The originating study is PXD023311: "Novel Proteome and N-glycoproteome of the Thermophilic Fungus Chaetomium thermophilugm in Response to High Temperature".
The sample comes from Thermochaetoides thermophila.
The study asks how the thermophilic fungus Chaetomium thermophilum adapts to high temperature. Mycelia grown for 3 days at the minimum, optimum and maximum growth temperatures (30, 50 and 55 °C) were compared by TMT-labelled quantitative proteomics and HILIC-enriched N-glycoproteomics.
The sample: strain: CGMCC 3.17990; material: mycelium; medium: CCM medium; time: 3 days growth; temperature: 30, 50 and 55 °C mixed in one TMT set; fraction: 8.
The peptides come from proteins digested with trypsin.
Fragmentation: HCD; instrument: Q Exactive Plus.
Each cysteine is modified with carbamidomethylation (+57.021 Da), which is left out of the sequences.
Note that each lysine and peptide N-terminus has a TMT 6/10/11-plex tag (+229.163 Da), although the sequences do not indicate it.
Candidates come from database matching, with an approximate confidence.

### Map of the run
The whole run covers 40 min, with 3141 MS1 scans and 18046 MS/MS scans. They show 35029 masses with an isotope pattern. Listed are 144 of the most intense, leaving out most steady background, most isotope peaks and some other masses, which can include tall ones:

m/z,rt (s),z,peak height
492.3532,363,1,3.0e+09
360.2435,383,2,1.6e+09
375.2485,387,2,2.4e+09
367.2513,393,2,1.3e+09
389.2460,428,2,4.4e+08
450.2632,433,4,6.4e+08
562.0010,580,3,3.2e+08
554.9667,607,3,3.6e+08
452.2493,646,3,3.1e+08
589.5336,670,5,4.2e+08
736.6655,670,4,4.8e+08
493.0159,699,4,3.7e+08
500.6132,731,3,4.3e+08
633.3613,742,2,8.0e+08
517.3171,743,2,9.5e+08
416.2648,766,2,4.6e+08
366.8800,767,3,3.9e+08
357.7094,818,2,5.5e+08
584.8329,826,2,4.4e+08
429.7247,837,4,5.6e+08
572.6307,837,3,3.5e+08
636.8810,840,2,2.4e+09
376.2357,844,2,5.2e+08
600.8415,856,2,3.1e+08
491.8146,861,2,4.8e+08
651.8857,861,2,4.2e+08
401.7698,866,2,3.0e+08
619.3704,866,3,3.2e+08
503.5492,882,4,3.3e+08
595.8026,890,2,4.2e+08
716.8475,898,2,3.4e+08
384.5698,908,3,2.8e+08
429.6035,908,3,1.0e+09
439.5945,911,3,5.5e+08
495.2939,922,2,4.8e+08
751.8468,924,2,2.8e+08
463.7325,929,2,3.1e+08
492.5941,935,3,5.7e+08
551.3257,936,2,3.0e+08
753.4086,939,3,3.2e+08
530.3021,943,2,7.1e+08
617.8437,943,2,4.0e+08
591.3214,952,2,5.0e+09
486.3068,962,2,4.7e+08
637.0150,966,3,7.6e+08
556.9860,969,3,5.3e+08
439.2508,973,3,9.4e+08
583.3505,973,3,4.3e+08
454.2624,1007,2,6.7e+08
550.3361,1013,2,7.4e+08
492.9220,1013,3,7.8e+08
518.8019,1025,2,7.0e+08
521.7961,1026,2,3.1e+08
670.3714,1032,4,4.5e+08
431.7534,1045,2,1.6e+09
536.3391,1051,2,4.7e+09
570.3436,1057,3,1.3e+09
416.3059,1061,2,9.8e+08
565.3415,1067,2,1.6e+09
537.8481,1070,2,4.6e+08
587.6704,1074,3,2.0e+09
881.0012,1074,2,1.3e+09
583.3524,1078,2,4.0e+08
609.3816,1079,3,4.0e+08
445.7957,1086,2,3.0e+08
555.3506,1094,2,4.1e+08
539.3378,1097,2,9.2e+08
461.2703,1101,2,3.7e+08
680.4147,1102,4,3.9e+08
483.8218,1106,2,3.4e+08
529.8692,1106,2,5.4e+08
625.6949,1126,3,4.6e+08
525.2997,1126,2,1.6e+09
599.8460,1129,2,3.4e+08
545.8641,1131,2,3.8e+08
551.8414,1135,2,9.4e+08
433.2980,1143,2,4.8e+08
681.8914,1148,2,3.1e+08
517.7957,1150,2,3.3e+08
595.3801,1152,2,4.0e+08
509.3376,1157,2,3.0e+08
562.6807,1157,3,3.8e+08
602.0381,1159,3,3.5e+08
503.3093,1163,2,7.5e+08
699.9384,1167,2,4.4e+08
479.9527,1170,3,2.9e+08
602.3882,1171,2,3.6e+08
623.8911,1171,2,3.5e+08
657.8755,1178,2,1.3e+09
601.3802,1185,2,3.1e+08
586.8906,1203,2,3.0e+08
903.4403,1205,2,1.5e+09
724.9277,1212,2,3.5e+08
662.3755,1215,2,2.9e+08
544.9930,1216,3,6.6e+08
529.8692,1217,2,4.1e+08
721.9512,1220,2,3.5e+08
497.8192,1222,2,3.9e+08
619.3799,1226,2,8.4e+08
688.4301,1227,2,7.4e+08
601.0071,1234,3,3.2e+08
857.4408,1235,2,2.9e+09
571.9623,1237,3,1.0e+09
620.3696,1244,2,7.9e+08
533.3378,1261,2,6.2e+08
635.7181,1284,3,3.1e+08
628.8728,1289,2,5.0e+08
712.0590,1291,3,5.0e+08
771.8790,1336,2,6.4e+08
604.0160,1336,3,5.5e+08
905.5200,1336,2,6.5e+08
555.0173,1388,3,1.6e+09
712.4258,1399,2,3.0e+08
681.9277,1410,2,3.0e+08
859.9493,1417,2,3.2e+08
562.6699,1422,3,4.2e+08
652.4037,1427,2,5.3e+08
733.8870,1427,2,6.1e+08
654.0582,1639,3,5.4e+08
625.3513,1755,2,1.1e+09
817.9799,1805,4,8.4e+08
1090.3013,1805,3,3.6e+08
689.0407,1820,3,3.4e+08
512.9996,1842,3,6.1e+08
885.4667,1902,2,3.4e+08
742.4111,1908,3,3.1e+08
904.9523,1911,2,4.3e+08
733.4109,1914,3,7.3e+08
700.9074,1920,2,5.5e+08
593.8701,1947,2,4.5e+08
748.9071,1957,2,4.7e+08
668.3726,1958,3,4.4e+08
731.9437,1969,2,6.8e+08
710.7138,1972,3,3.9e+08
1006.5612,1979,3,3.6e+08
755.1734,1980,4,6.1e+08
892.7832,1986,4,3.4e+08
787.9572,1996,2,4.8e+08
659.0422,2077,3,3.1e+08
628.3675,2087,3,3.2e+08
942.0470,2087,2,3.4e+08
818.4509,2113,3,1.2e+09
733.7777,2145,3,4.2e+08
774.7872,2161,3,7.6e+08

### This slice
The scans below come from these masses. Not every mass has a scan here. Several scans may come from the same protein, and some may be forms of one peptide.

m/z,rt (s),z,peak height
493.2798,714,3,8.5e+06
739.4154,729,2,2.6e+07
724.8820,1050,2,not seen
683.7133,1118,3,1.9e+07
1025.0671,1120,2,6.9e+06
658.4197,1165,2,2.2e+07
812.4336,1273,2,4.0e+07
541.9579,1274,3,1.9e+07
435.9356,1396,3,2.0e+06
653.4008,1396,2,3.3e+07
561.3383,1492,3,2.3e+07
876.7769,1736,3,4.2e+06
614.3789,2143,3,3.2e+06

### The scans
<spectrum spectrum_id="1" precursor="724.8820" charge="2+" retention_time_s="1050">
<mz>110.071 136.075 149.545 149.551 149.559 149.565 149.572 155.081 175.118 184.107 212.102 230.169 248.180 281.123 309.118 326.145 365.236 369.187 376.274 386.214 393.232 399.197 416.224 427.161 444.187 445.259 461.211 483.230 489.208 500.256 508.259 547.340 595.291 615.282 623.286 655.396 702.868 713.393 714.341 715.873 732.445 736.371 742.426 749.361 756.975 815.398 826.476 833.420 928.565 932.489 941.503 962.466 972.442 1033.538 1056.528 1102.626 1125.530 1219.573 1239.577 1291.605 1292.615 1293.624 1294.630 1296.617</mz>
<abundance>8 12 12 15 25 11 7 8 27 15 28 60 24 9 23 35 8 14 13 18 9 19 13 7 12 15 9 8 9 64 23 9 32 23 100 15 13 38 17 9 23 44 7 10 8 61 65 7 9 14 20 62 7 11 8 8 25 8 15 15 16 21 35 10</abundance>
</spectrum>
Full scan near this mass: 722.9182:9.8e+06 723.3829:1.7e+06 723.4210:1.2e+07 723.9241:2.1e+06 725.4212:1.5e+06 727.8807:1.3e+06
Interpretation: YDDIPVTPSGR
Assignment confidence: 0.99
Source protein: ATP-dependent RNA helicase DED1 (CTHT_0065070, G0SG53, Chaetomium thermophilum)
Marked peaks:
b3+ 623.286
y8+ 826.476
intact tag 230.169
b4+ 736.371
y7+ 713.393
a3+ 595.291
y1+ 175.118
b2+ 508.259
y9+ 941.503
y4-NH3+ 399.197
b6+ 932.489
y4+ 416.224
imm. Y 136.075
b7+ 1033.538
b1+ 393.232
precursor-H2O++ 715.873
y10+ 1056.528
a1+ 365.236
b5+ 833.420

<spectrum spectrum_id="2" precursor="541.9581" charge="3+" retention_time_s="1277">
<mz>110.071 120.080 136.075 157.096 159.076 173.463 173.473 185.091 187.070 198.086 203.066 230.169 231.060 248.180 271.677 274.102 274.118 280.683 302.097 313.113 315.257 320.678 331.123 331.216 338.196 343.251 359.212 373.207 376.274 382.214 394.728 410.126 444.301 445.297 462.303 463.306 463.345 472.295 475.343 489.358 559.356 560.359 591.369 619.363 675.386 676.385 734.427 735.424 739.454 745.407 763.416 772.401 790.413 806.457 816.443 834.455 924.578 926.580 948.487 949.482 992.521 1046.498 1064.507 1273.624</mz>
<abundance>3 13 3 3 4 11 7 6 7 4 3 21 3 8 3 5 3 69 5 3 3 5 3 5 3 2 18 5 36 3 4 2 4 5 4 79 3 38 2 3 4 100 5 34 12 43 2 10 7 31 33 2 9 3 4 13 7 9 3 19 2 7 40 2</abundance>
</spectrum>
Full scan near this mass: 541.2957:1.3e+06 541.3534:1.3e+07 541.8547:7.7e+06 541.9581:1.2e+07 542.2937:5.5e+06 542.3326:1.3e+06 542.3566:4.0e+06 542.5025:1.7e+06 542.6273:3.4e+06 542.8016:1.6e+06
Interpretation: ELFGSADDPSK
Assignment confidence: 0.99
Source protein: ATP-dependent RNA helicase DED1 (CTHT_0065070, G0SG53, Chaetomium thermophilum)
Marked peaks:
y3+ 560.359
y2+ 463.306
y3++ 280.683
b4+ 676.385
b8+ 1064.507
b2+ 472.295
y1+ 376.274
b3+ 619.363
b5+ 763.416
b5-H2O+ 745.407
intact tag 230.169
b7+ 949.482
b1+ 359.212
imm. F 120.080
b6+ 834.455
y4+ 675.386
a5+ 735.424
y5+ 790.413
internal AD 187.070
b8-H2O+ 1046.498
internal PS 185.091
internal ADD 302.097
internal SAD 274.102
a3+ 591.369
y2-H2O+ 445.297
a1+ 331.216
internal SA 159.076
a2+ 444.301
b6-H2O+ 816.443
y4++ 338.196
y7+ 948.487
y3-H2O++ 271.677
internal DD 231.060
internal GSAD 331.123
internal PS-CO 157.096
a6+ 806.457
internal DD-CO 203.066
y5-H2O+ 772.401

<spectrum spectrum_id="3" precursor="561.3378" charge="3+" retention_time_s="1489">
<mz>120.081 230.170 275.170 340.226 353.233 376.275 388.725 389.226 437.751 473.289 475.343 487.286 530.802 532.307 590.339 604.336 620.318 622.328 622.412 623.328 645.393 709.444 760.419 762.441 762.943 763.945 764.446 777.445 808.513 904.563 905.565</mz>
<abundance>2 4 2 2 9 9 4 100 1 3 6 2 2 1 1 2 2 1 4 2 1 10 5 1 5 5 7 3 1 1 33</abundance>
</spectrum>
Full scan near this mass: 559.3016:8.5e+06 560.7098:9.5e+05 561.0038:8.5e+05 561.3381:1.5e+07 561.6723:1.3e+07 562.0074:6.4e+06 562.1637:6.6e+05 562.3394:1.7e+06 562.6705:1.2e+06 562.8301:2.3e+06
Interpretation: YRLDPVSFVK
Assignment confidence: 0.99
Source protein: Mitochondrial outer membrane protein porin (CTHT_0063120, G0SEB1, Chaetomium thermophilum)
Marked peaks:
b4++ 389.226
y6+ 905.565
y4+ 709.444
y1+ 376.275
y2+ 475.343
b4-NH3+ 760.419
y3+ 622.412
intact tag 230.170
b4+ 777.445
b2++ 275.170
b7++ 530.802
b8++ 604.336
b6++ 487.286
imm. F 120.081
b2-NH3+ 532.307
b5++ 437.751
y5+ 808.513
y9++ 645.393

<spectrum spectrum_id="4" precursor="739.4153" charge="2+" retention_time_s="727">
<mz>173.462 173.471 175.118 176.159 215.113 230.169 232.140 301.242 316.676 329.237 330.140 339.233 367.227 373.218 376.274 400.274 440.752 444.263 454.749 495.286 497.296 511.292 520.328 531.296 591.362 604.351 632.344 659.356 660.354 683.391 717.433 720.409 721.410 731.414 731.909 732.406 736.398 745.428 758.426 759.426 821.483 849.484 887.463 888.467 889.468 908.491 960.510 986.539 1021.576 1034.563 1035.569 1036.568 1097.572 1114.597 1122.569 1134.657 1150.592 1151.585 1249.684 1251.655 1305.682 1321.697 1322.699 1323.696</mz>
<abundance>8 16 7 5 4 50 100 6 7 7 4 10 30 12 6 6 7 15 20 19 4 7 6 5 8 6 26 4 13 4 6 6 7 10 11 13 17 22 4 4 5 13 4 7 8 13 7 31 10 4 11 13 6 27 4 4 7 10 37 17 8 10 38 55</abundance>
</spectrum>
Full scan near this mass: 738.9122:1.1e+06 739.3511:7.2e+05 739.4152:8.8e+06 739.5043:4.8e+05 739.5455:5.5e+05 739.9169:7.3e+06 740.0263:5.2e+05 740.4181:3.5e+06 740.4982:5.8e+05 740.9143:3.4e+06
Interpretation: VN(deam)SQVEAGSK
Assignment confidence: 0.90
Source protein: Mitochondrial outer membrane protein porin (CTHT_0063120, G0SEB1, Chaetomium thermophilum)
Marked peaks:
intact tag 230.169
b2+ 444.263
y4+ 591.362
b1+ 329.237
y5+ 720.409
y1+ 376.274
y3+ 520.328
a1+ 301.242
b3+ 531.296
y8+ 1034.563
b4+ 659.356
b5+ 758.426
b6+ 887.463

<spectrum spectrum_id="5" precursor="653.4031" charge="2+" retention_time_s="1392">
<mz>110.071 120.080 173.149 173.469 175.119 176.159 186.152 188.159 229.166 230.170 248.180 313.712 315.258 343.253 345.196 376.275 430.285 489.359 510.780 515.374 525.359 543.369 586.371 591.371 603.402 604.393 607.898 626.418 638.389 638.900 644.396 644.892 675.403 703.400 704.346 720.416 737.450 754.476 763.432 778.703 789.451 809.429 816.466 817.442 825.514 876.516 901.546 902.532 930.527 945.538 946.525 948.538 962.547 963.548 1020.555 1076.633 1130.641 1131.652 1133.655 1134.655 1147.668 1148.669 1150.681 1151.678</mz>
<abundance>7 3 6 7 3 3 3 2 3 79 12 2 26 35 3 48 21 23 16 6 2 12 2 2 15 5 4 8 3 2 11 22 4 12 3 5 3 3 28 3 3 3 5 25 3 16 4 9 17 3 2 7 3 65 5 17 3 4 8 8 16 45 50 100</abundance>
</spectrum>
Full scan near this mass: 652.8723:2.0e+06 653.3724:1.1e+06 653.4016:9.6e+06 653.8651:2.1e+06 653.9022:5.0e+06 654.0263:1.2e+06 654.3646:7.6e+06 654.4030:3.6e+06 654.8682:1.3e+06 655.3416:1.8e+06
Interpretation: ISLCNIK
Assignment confidence: 0.99
Source protein: ATP-dependent RNA helicase DED1 (CTHT_0065070, G0SG53, Chaetomium thermophilum)
Marked peaks:
intact tag 230.170
y6+ 963.548
y1+ 376.275
b1+ 343.253
y4+ 763.432
a1+ 315.258
b5+ 817.442
y2+ 489.359
precursor-NH3++ 644.892
b2+ 430.285
b6+ 930.527
y5+ 876.516
y3+ 603.402
b4+ 703.400
b3+ 543.369
precursor-H2O++ 644.396
a6+ 902.532
a3+ 515.374
a4+ 675.403
a5+ 789.451
y6-H2O+ 945.538
b3-H2O+ 525.359
y3-NH3+ 586.371
y6-NH3+ 946.525

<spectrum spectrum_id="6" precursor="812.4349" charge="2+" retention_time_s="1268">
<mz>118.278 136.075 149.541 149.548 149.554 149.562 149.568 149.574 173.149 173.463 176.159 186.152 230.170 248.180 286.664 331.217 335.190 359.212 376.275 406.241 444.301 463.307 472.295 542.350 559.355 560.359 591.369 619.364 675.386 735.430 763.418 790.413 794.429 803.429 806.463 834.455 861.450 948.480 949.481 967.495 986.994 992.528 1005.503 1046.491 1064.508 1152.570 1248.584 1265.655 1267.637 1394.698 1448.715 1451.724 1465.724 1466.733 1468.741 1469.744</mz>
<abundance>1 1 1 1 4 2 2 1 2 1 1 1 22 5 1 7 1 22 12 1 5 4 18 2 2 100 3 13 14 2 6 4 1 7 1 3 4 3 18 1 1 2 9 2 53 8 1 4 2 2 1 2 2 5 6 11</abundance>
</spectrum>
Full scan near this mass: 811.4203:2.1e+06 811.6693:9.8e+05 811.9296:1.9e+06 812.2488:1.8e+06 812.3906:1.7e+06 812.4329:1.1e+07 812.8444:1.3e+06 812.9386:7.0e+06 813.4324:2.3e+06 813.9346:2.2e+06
Same neutral mass as scan 2, in a different charge state and at about the same time. Recurring here: scan 2's b7+, b8+, y1+, y2+, y3+, y4+, y5+ and y7+.
Interpretation: ELFGSADDPSK
Assignment confidence: 0.99
Source protein: ATP-dependent RNA helicase DED1 (CTHT_0065070, G0SG53, Chaetomium thermophilum)
Marked peaks:
y3+ 560.359
b8+ 1064.508
intact tag 230.170
b1+ 359.212
b2+ 472.295
b7+ 949.481
y4+ 675.386
b3+ 619.364
y1+ 376.275
y8+ 1005.503
y9+ 1152.570
precursor-H2O++ 803.429
a1+ 331.217
b5+ 763.418
a2+ 444.301
y10+ 1265.655
y5+ 790.413
y6+ 861.450
y2+ 463.307
a3+ 591.369
y7+ 948.480
b6+ 834.455
b8-H2O+ 1046.491
y3-H2O+ 542.350
a6+ 806.463
b10+ 1248.584

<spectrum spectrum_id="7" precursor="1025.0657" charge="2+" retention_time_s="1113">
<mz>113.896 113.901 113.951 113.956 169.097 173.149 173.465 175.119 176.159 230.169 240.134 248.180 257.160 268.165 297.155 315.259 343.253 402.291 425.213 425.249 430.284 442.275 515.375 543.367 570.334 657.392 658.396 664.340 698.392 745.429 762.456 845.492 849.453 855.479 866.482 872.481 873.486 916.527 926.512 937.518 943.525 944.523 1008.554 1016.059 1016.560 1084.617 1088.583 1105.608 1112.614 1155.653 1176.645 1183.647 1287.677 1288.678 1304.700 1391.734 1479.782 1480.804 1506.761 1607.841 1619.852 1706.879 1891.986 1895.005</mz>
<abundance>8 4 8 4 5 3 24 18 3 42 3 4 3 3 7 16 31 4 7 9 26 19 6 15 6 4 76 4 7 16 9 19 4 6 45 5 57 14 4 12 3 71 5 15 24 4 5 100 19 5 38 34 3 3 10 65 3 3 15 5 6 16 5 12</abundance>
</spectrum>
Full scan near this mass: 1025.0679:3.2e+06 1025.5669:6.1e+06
Interpretation: LSLDSQAPAAPAQQPAVR
Assignment confidence: 0.99
Source protein: ATP-dependent RNA helicase DED1 (CTHT_0065070, G0SG53, Chaetomium thermophilum)
Marked peaks:
y11+ 1105.608
b4+ 658.396
b7+ 944.523
y14+ 1391.734
b6+ 873.486
y8+ 866.482
intact tag 230.169
y12+ 1176.645
b10+ 1183.647
b1+ 343.253
b2+ 430.284
precursor-NH3++ 1016.560
y4+ 442.275
b9+ 1112.614
a6+ 845.492
y1+ 175.119
y17+ 1706.879
a1+ 315.259
b5+ 745.429
precursor-H2O++ 1016.059
b3+ 543.367
y15+ 1506.761
a7+ 916.527
y9+ 937.518
y13+ 1304.700
y4-NH3+ 425.249
internal PAQQ 425.213
y6+ 698.392
internal QAP 297.155
b6-H2O+ 855.479
y5+ 570.334
y16+ 1619.852
a3+ 515.375
y10+ 1008.554
y11-NH3+ 1088.583
a10+ 1155.653
internal AP 169.097
b14+ 1607.841
a9+ 1084.617
a2+ 402.291
y8-NH3+ 849.453
b7-H2O+ 926.512
internal APA 240.134
y13-NH3+ isotope 1288.678
internal PAV 268.165
y2-NH3+ 257.160
b13+ 1479.782
y13-NH3+ 1287.677

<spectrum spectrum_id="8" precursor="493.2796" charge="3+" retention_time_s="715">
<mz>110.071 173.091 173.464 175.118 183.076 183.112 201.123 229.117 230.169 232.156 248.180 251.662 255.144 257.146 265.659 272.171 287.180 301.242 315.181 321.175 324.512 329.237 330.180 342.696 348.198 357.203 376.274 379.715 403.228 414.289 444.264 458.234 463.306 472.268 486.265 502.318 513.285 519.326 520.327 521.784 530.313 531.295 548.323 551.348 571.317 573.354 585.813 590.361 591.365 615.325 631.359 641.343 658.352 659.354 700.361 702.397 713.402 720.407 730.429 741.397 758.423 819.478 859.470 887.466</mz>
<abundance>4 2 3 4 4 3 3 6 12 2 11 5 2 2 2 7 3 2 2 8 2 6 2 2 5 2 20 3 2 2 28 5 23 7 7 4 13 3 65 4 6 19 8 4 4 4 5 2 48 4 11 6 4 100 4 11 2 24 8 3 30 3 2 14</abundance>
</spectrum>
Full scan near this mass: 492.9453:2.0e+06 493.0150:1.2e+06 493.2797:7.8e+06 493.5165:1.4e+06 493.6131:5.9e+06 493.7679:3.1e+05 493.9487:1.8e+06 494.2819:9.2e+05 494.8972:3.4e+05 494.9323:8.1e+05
The same neutral mass as scan 4, at another charge and at about the same time. Shared peaks include that scan's b3+, b4+, b5+, b6+, y1+, y3+, y4+ and y5+.
Interpretation: VN(deam)SQVEAGSK
Assignment confidence: 0.99
Source protein: Mitochondrial outer membrane protein porin (CTHT_0063120, G0SEB1, Chaetomium thermophilum)
Marked peaks:
b4+ 659.354
y3+ 520.327
y4+ 591.365
b5+ 758.423
b2+ 444.264
y5+ 720.407
y2+ 463.306
y1+ 376.274
b3+ 531.295
b6+ 887.466
b3-H2O+ 513.285
intact tag 230.169
y5-H2O+ 702.397
a4+ 631.359
a5+ 730.429
b4-H2O+ 641.343
b1+ 329.237
internal VE 229.117
y3-H2O++ 251.662
y3-H2O+ 502.318
y4-H2O+ 573.354
y6+ 819.478
y4-H2O++ 287.180
b5-NH3+ 741.397
internal VE-CO 201.123
y2++ 232.156
a6+ 859.470
a1+ 301.242

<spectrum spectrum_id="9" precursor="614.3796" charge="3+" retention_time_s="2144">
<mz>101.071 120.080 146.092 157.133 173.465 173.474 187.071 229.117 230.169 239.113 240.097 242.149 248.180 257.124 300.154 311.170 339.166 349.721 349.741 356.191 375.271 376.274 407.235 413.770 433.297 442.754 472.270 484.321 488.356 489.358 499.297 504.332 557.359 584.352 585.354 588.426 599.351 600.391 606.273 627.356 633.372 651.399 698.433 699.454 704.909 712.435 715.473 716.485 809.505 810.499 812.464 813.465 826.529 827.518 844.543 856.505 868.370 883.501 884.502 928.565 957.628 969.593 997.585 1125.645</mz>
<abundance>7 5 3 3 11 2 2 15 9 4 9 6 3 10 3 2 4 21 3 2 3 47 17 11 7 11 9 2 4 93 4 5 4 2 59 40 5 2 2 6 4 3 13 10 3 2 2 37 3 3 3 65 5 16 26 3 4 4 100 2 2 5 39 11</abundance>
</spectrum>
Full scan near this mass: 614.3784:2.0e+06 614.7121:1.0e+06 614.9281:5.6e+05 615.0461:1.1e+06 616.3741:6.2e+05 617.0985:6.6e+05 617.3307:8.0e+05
Interpretation: GAGGLLDAIQQVLK
Assignment confidence: 0.99
Source protein: Glutamate decarboxylase-like protein (CTHT_0017170, G0S2G7, Chaetomium thermophilum)
Marked peaks:
b8+ 884.502
y2+ 489.358
b7+ 813.465
b5+ 585.354
y1+ 376.274
y3+ 588.426
b9+ 997.585
y4+ 716.485
y5+ 844.543
y5-NH3+ 827.518
internal LD 229.117
b6+ 698.433
b10+ 1125.645
internal QQ 257.124
y4-NH3+ 699.454
b4+ 472.270
intact tag 230.169
imm. Q 101.071
internal IQ 242.149
a9+ 969.593
a5+ 557.359
a8+ 856.505
internal LDA 300.154
internal QQV 356.191
y6+ 957.628
internal DA 187.071
Likely co-fragmented peptide: TVGLSQLQEVYELMEAGK, 4+, precursor 614.09. Ions: y2+ 433.297, y3+ 504.332, b4+ 600.391, y4+ 633.372, b7+ 928.565

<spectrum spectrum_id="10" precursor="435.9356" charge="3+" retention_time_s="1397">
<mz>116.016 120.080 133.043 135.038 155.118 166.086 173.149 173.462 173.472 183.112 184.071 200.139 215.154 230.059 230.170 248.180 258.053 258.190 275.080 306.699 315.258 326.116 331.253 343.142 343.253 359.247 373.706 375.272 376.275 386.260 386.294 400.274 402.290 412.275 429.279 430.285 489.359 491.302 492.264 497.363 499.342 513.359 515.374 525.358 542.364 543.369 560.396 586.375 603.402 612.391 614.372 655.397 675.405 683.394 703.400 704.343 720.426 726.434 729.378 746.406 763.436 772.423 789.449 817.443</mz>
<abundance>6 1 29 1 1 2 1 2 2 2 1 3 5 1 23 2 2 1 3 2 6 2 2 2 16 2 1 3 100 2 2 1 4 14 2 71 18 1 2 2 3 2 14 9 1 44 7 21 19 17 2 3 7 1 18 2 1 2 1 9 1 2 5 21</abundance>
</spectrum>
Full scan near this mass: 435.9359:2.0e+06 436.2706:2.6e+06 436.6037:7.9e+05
Same neutral mass as scan 5, at another charge and at about the same time. The peaks in common include scan 5's b2+, b3+, b4+, b5+, y1+, y2+, y3+ and y4+.
Interpretation: ISLCNIK
Assignment confidence: 0.99
Source protein: ATP-dependent RNA helicase DED1 (CTHT_0065070, G0SG53, Chaetomium thermophilum)
Marked peaks:
y1+ 376.275
b2+ 430.285
b3+ 543.369
imm. C(cam) 133.043
intact tag 230.170
b5+ 817.443
y3-NH3+ 586.375
y3+ 603.402
y2+ 489.359
b4+ 703.400
b1+ 343.253
a3+ 515.374
b2-H2O+ 412.275
y4-NH3+ 746.406
b3-H2O+ 525.358
a4+ 675.405
a1+ 315.258
a5+ 789.449
a2+ 402.290
internal CN 275.080
y1-NH3+ 359.247
y4-NH3++ 373.706
y4+ 763.436

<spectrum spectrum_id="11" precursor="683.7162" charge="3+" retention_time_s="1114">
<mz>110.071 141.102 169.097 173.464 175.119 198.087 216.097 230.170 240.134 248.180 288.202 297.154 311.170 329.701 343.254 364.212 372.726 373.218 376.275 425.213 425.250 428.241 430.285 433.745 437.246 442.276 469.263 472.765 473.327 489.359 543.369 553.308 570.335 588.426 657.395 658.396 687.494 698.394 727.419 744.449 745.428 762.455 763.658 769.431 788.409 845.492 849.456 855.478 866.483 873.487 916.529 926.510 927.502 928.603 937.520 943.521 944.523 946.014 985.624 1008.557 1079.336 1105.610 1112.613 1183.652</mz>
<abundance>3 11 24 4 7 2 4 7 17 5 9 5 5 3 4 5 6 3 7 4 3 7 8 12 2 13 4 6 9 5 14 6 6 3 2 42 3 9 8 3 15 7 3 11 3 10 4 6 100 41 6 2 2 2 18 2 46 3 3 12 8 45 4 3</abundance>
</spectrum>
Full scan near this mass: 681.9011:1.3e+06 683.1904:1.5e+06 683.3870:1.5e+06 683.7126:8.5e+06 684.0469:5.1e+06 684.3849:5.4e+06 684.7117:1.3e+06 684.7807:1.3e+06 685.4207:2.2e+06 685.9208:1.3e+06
Same neutral mass as scan 7, in a different charge state and at about the same time. The peaks in common include that scan's y1+, y4+, y5+, y6+, y8+, y9+, y10+ and y11+.
Interpretation: LSLDSQAPAAPAQQPAVR
Assignment confidence: 0.99
Source protein: ATP-dependent RNA helicase DED1 (CTHT_0065070, G0SG53, Chaetomium thermophilum)
Marked peaks:
y8+ 866.483
b7+ 944.523
y11+ 1105.610
b4+ 658.396
b6+ 873.487
internal AP 169.097
y9+ 937.520
internal APA 240.134
b5+ 745.428
b3+ 543.369
y4+ 442.276
y8++ 433.745
y10+ 1008.557
internal AP-CO 141.102
y7+ 769.431
a6+ 845.492
y6+ 698.394
b2+ 430.285
b5-H2O+ 727.419
intact tag 230.170
y1+ 175.119
y5+ 570.335
a7+ 916.529
b6-H2O+ 855.478
y11++ 553.308
internal APAA 311.170
internal QAP 297.154
b9+ 1112.613
y9++ 469.263
b1+ 343.254
internal PAQQ 425.213
y8-NH3+ 849.456
internal SQ 216.097
b10+ 1183.652
y4-NH3+ 425.250
b7-NH3+ 927.502
internal SQ-H2O 198.087
b7-H2O+ 926.510

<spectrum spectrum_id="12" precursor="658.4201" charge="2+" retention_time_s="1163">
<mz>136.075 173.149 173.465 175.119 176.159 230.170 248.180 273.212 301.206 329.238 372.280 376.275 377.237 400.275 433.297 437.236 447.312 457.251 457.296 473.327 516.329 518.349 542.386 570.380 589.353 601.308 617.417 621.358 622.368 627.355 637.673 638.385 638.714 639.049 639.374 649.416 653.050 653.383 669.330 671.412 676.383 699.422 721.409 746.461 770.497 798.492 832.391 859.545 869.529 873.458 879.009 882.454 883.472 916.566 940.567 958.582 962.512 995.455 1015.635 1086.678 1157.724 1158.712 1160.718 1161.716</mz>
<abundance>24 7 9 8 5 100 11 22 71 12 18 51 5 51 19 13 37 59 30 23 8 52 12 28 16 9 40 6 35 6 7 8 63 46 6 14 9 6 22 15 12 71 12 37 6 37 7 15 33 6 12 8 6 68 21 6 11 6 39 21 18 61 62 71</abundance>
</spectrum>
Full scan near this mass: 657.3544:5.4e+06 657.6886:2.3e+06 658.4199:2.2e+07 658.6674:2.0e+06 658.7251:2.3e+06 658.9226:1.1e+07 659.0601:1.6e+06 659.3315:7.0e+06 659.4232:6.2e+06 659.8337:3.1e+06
Interpretation: AVGLEVAAK
Assignment confidence: 0.99
Source protein: Mitochondrial outer membrane protein porin (CTHT_0063120, G0SEB1, Chaetomium thermophilum)
Marked peaks:
intact tag 230.170
b1+ 301.206
b5+ 699.422
y7+ 916.566
y3+ 518.349
b2+ 400.275
y1+ 376.275
y4+ 617.417
y8+ 1015.635
b6+ 798.492
y2+ 447.312
y5+ 746.461
b7+ 869.529
b3+ 457.296
b4+ 570.380
a1+ 273.212
b8+ 940.567
a2+ 372.280
y6+ 859.545
precursor-H2O++ 649.416
a4+ 542.386
a6+ 770.497

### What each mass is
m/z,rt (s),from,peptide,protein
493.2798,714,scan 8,VN(deam)SQVEAGSK,Mitochondrial outer membrane protein porin (G0SEB1)
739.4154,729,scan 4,VN(deam)SQVEAGSK,Mitochondrial outer membrane protein porin (G0SEB1)
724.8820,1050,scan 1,YDDIPVTPSGR,ATP-dependent RNA helicase DED1 (G0SG53)
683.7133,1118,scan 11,LSLDSQAPAAPAQQPAVR,ATP-dependent RNA helicase DED1 (G0SG53)
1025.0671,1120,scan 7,LSLDSQAPAAPAQQPAVR,ATP-dependent RNA helicase DED1 (G0SG53)
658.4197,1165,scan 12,AVGLEVAAK,Mitochondrial outer membrane protein porin (G0SEB1)
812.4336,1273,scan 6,ELFGSADDPSK,ATP-dependent RNA helicase DED1 (G0SG53)
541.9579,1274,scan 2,ELFGSADDPSK,ATP-dependent RNA helicase DED1 (G0SG53)
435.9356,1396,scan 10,ISLCNIK,ATP-dependent RNA helicase DED1 (G0SG53)
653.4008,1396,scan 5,ISLCNIK,ATP-dependent RNA helicase DED1 (G0SG53)
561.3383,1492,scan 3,YRLDPVSFVK,Mitochondrial outer membrane protein porin (G0SEB1)
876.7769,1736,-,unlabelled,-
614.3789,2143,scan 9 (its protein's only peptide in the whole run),GAGGLLDAIQQVLK,Glutamate decarboxylase-like protein (G0S2G7) (rests on one peptide)

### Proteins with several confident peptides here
- Scans 1, 2, 5, 6, 7, 10 and 11: 4 peptides of ATP-dependent RNA helicase DED1 (CTHT_0065070, G0SG53, Chaetomium thermophilum). These scans cover residues 12-29, 142-152, 162-172 and 333-339 of its 658 residues.
- Scans 3, 4, 8 and 12: 3 peptides of Mitochondrial outer membrane protein porin (CTHT_0063120, G0SEB1, Chaetomium thermophilum). These scans cover residues 197-206 and 216-234 of its 283 residues.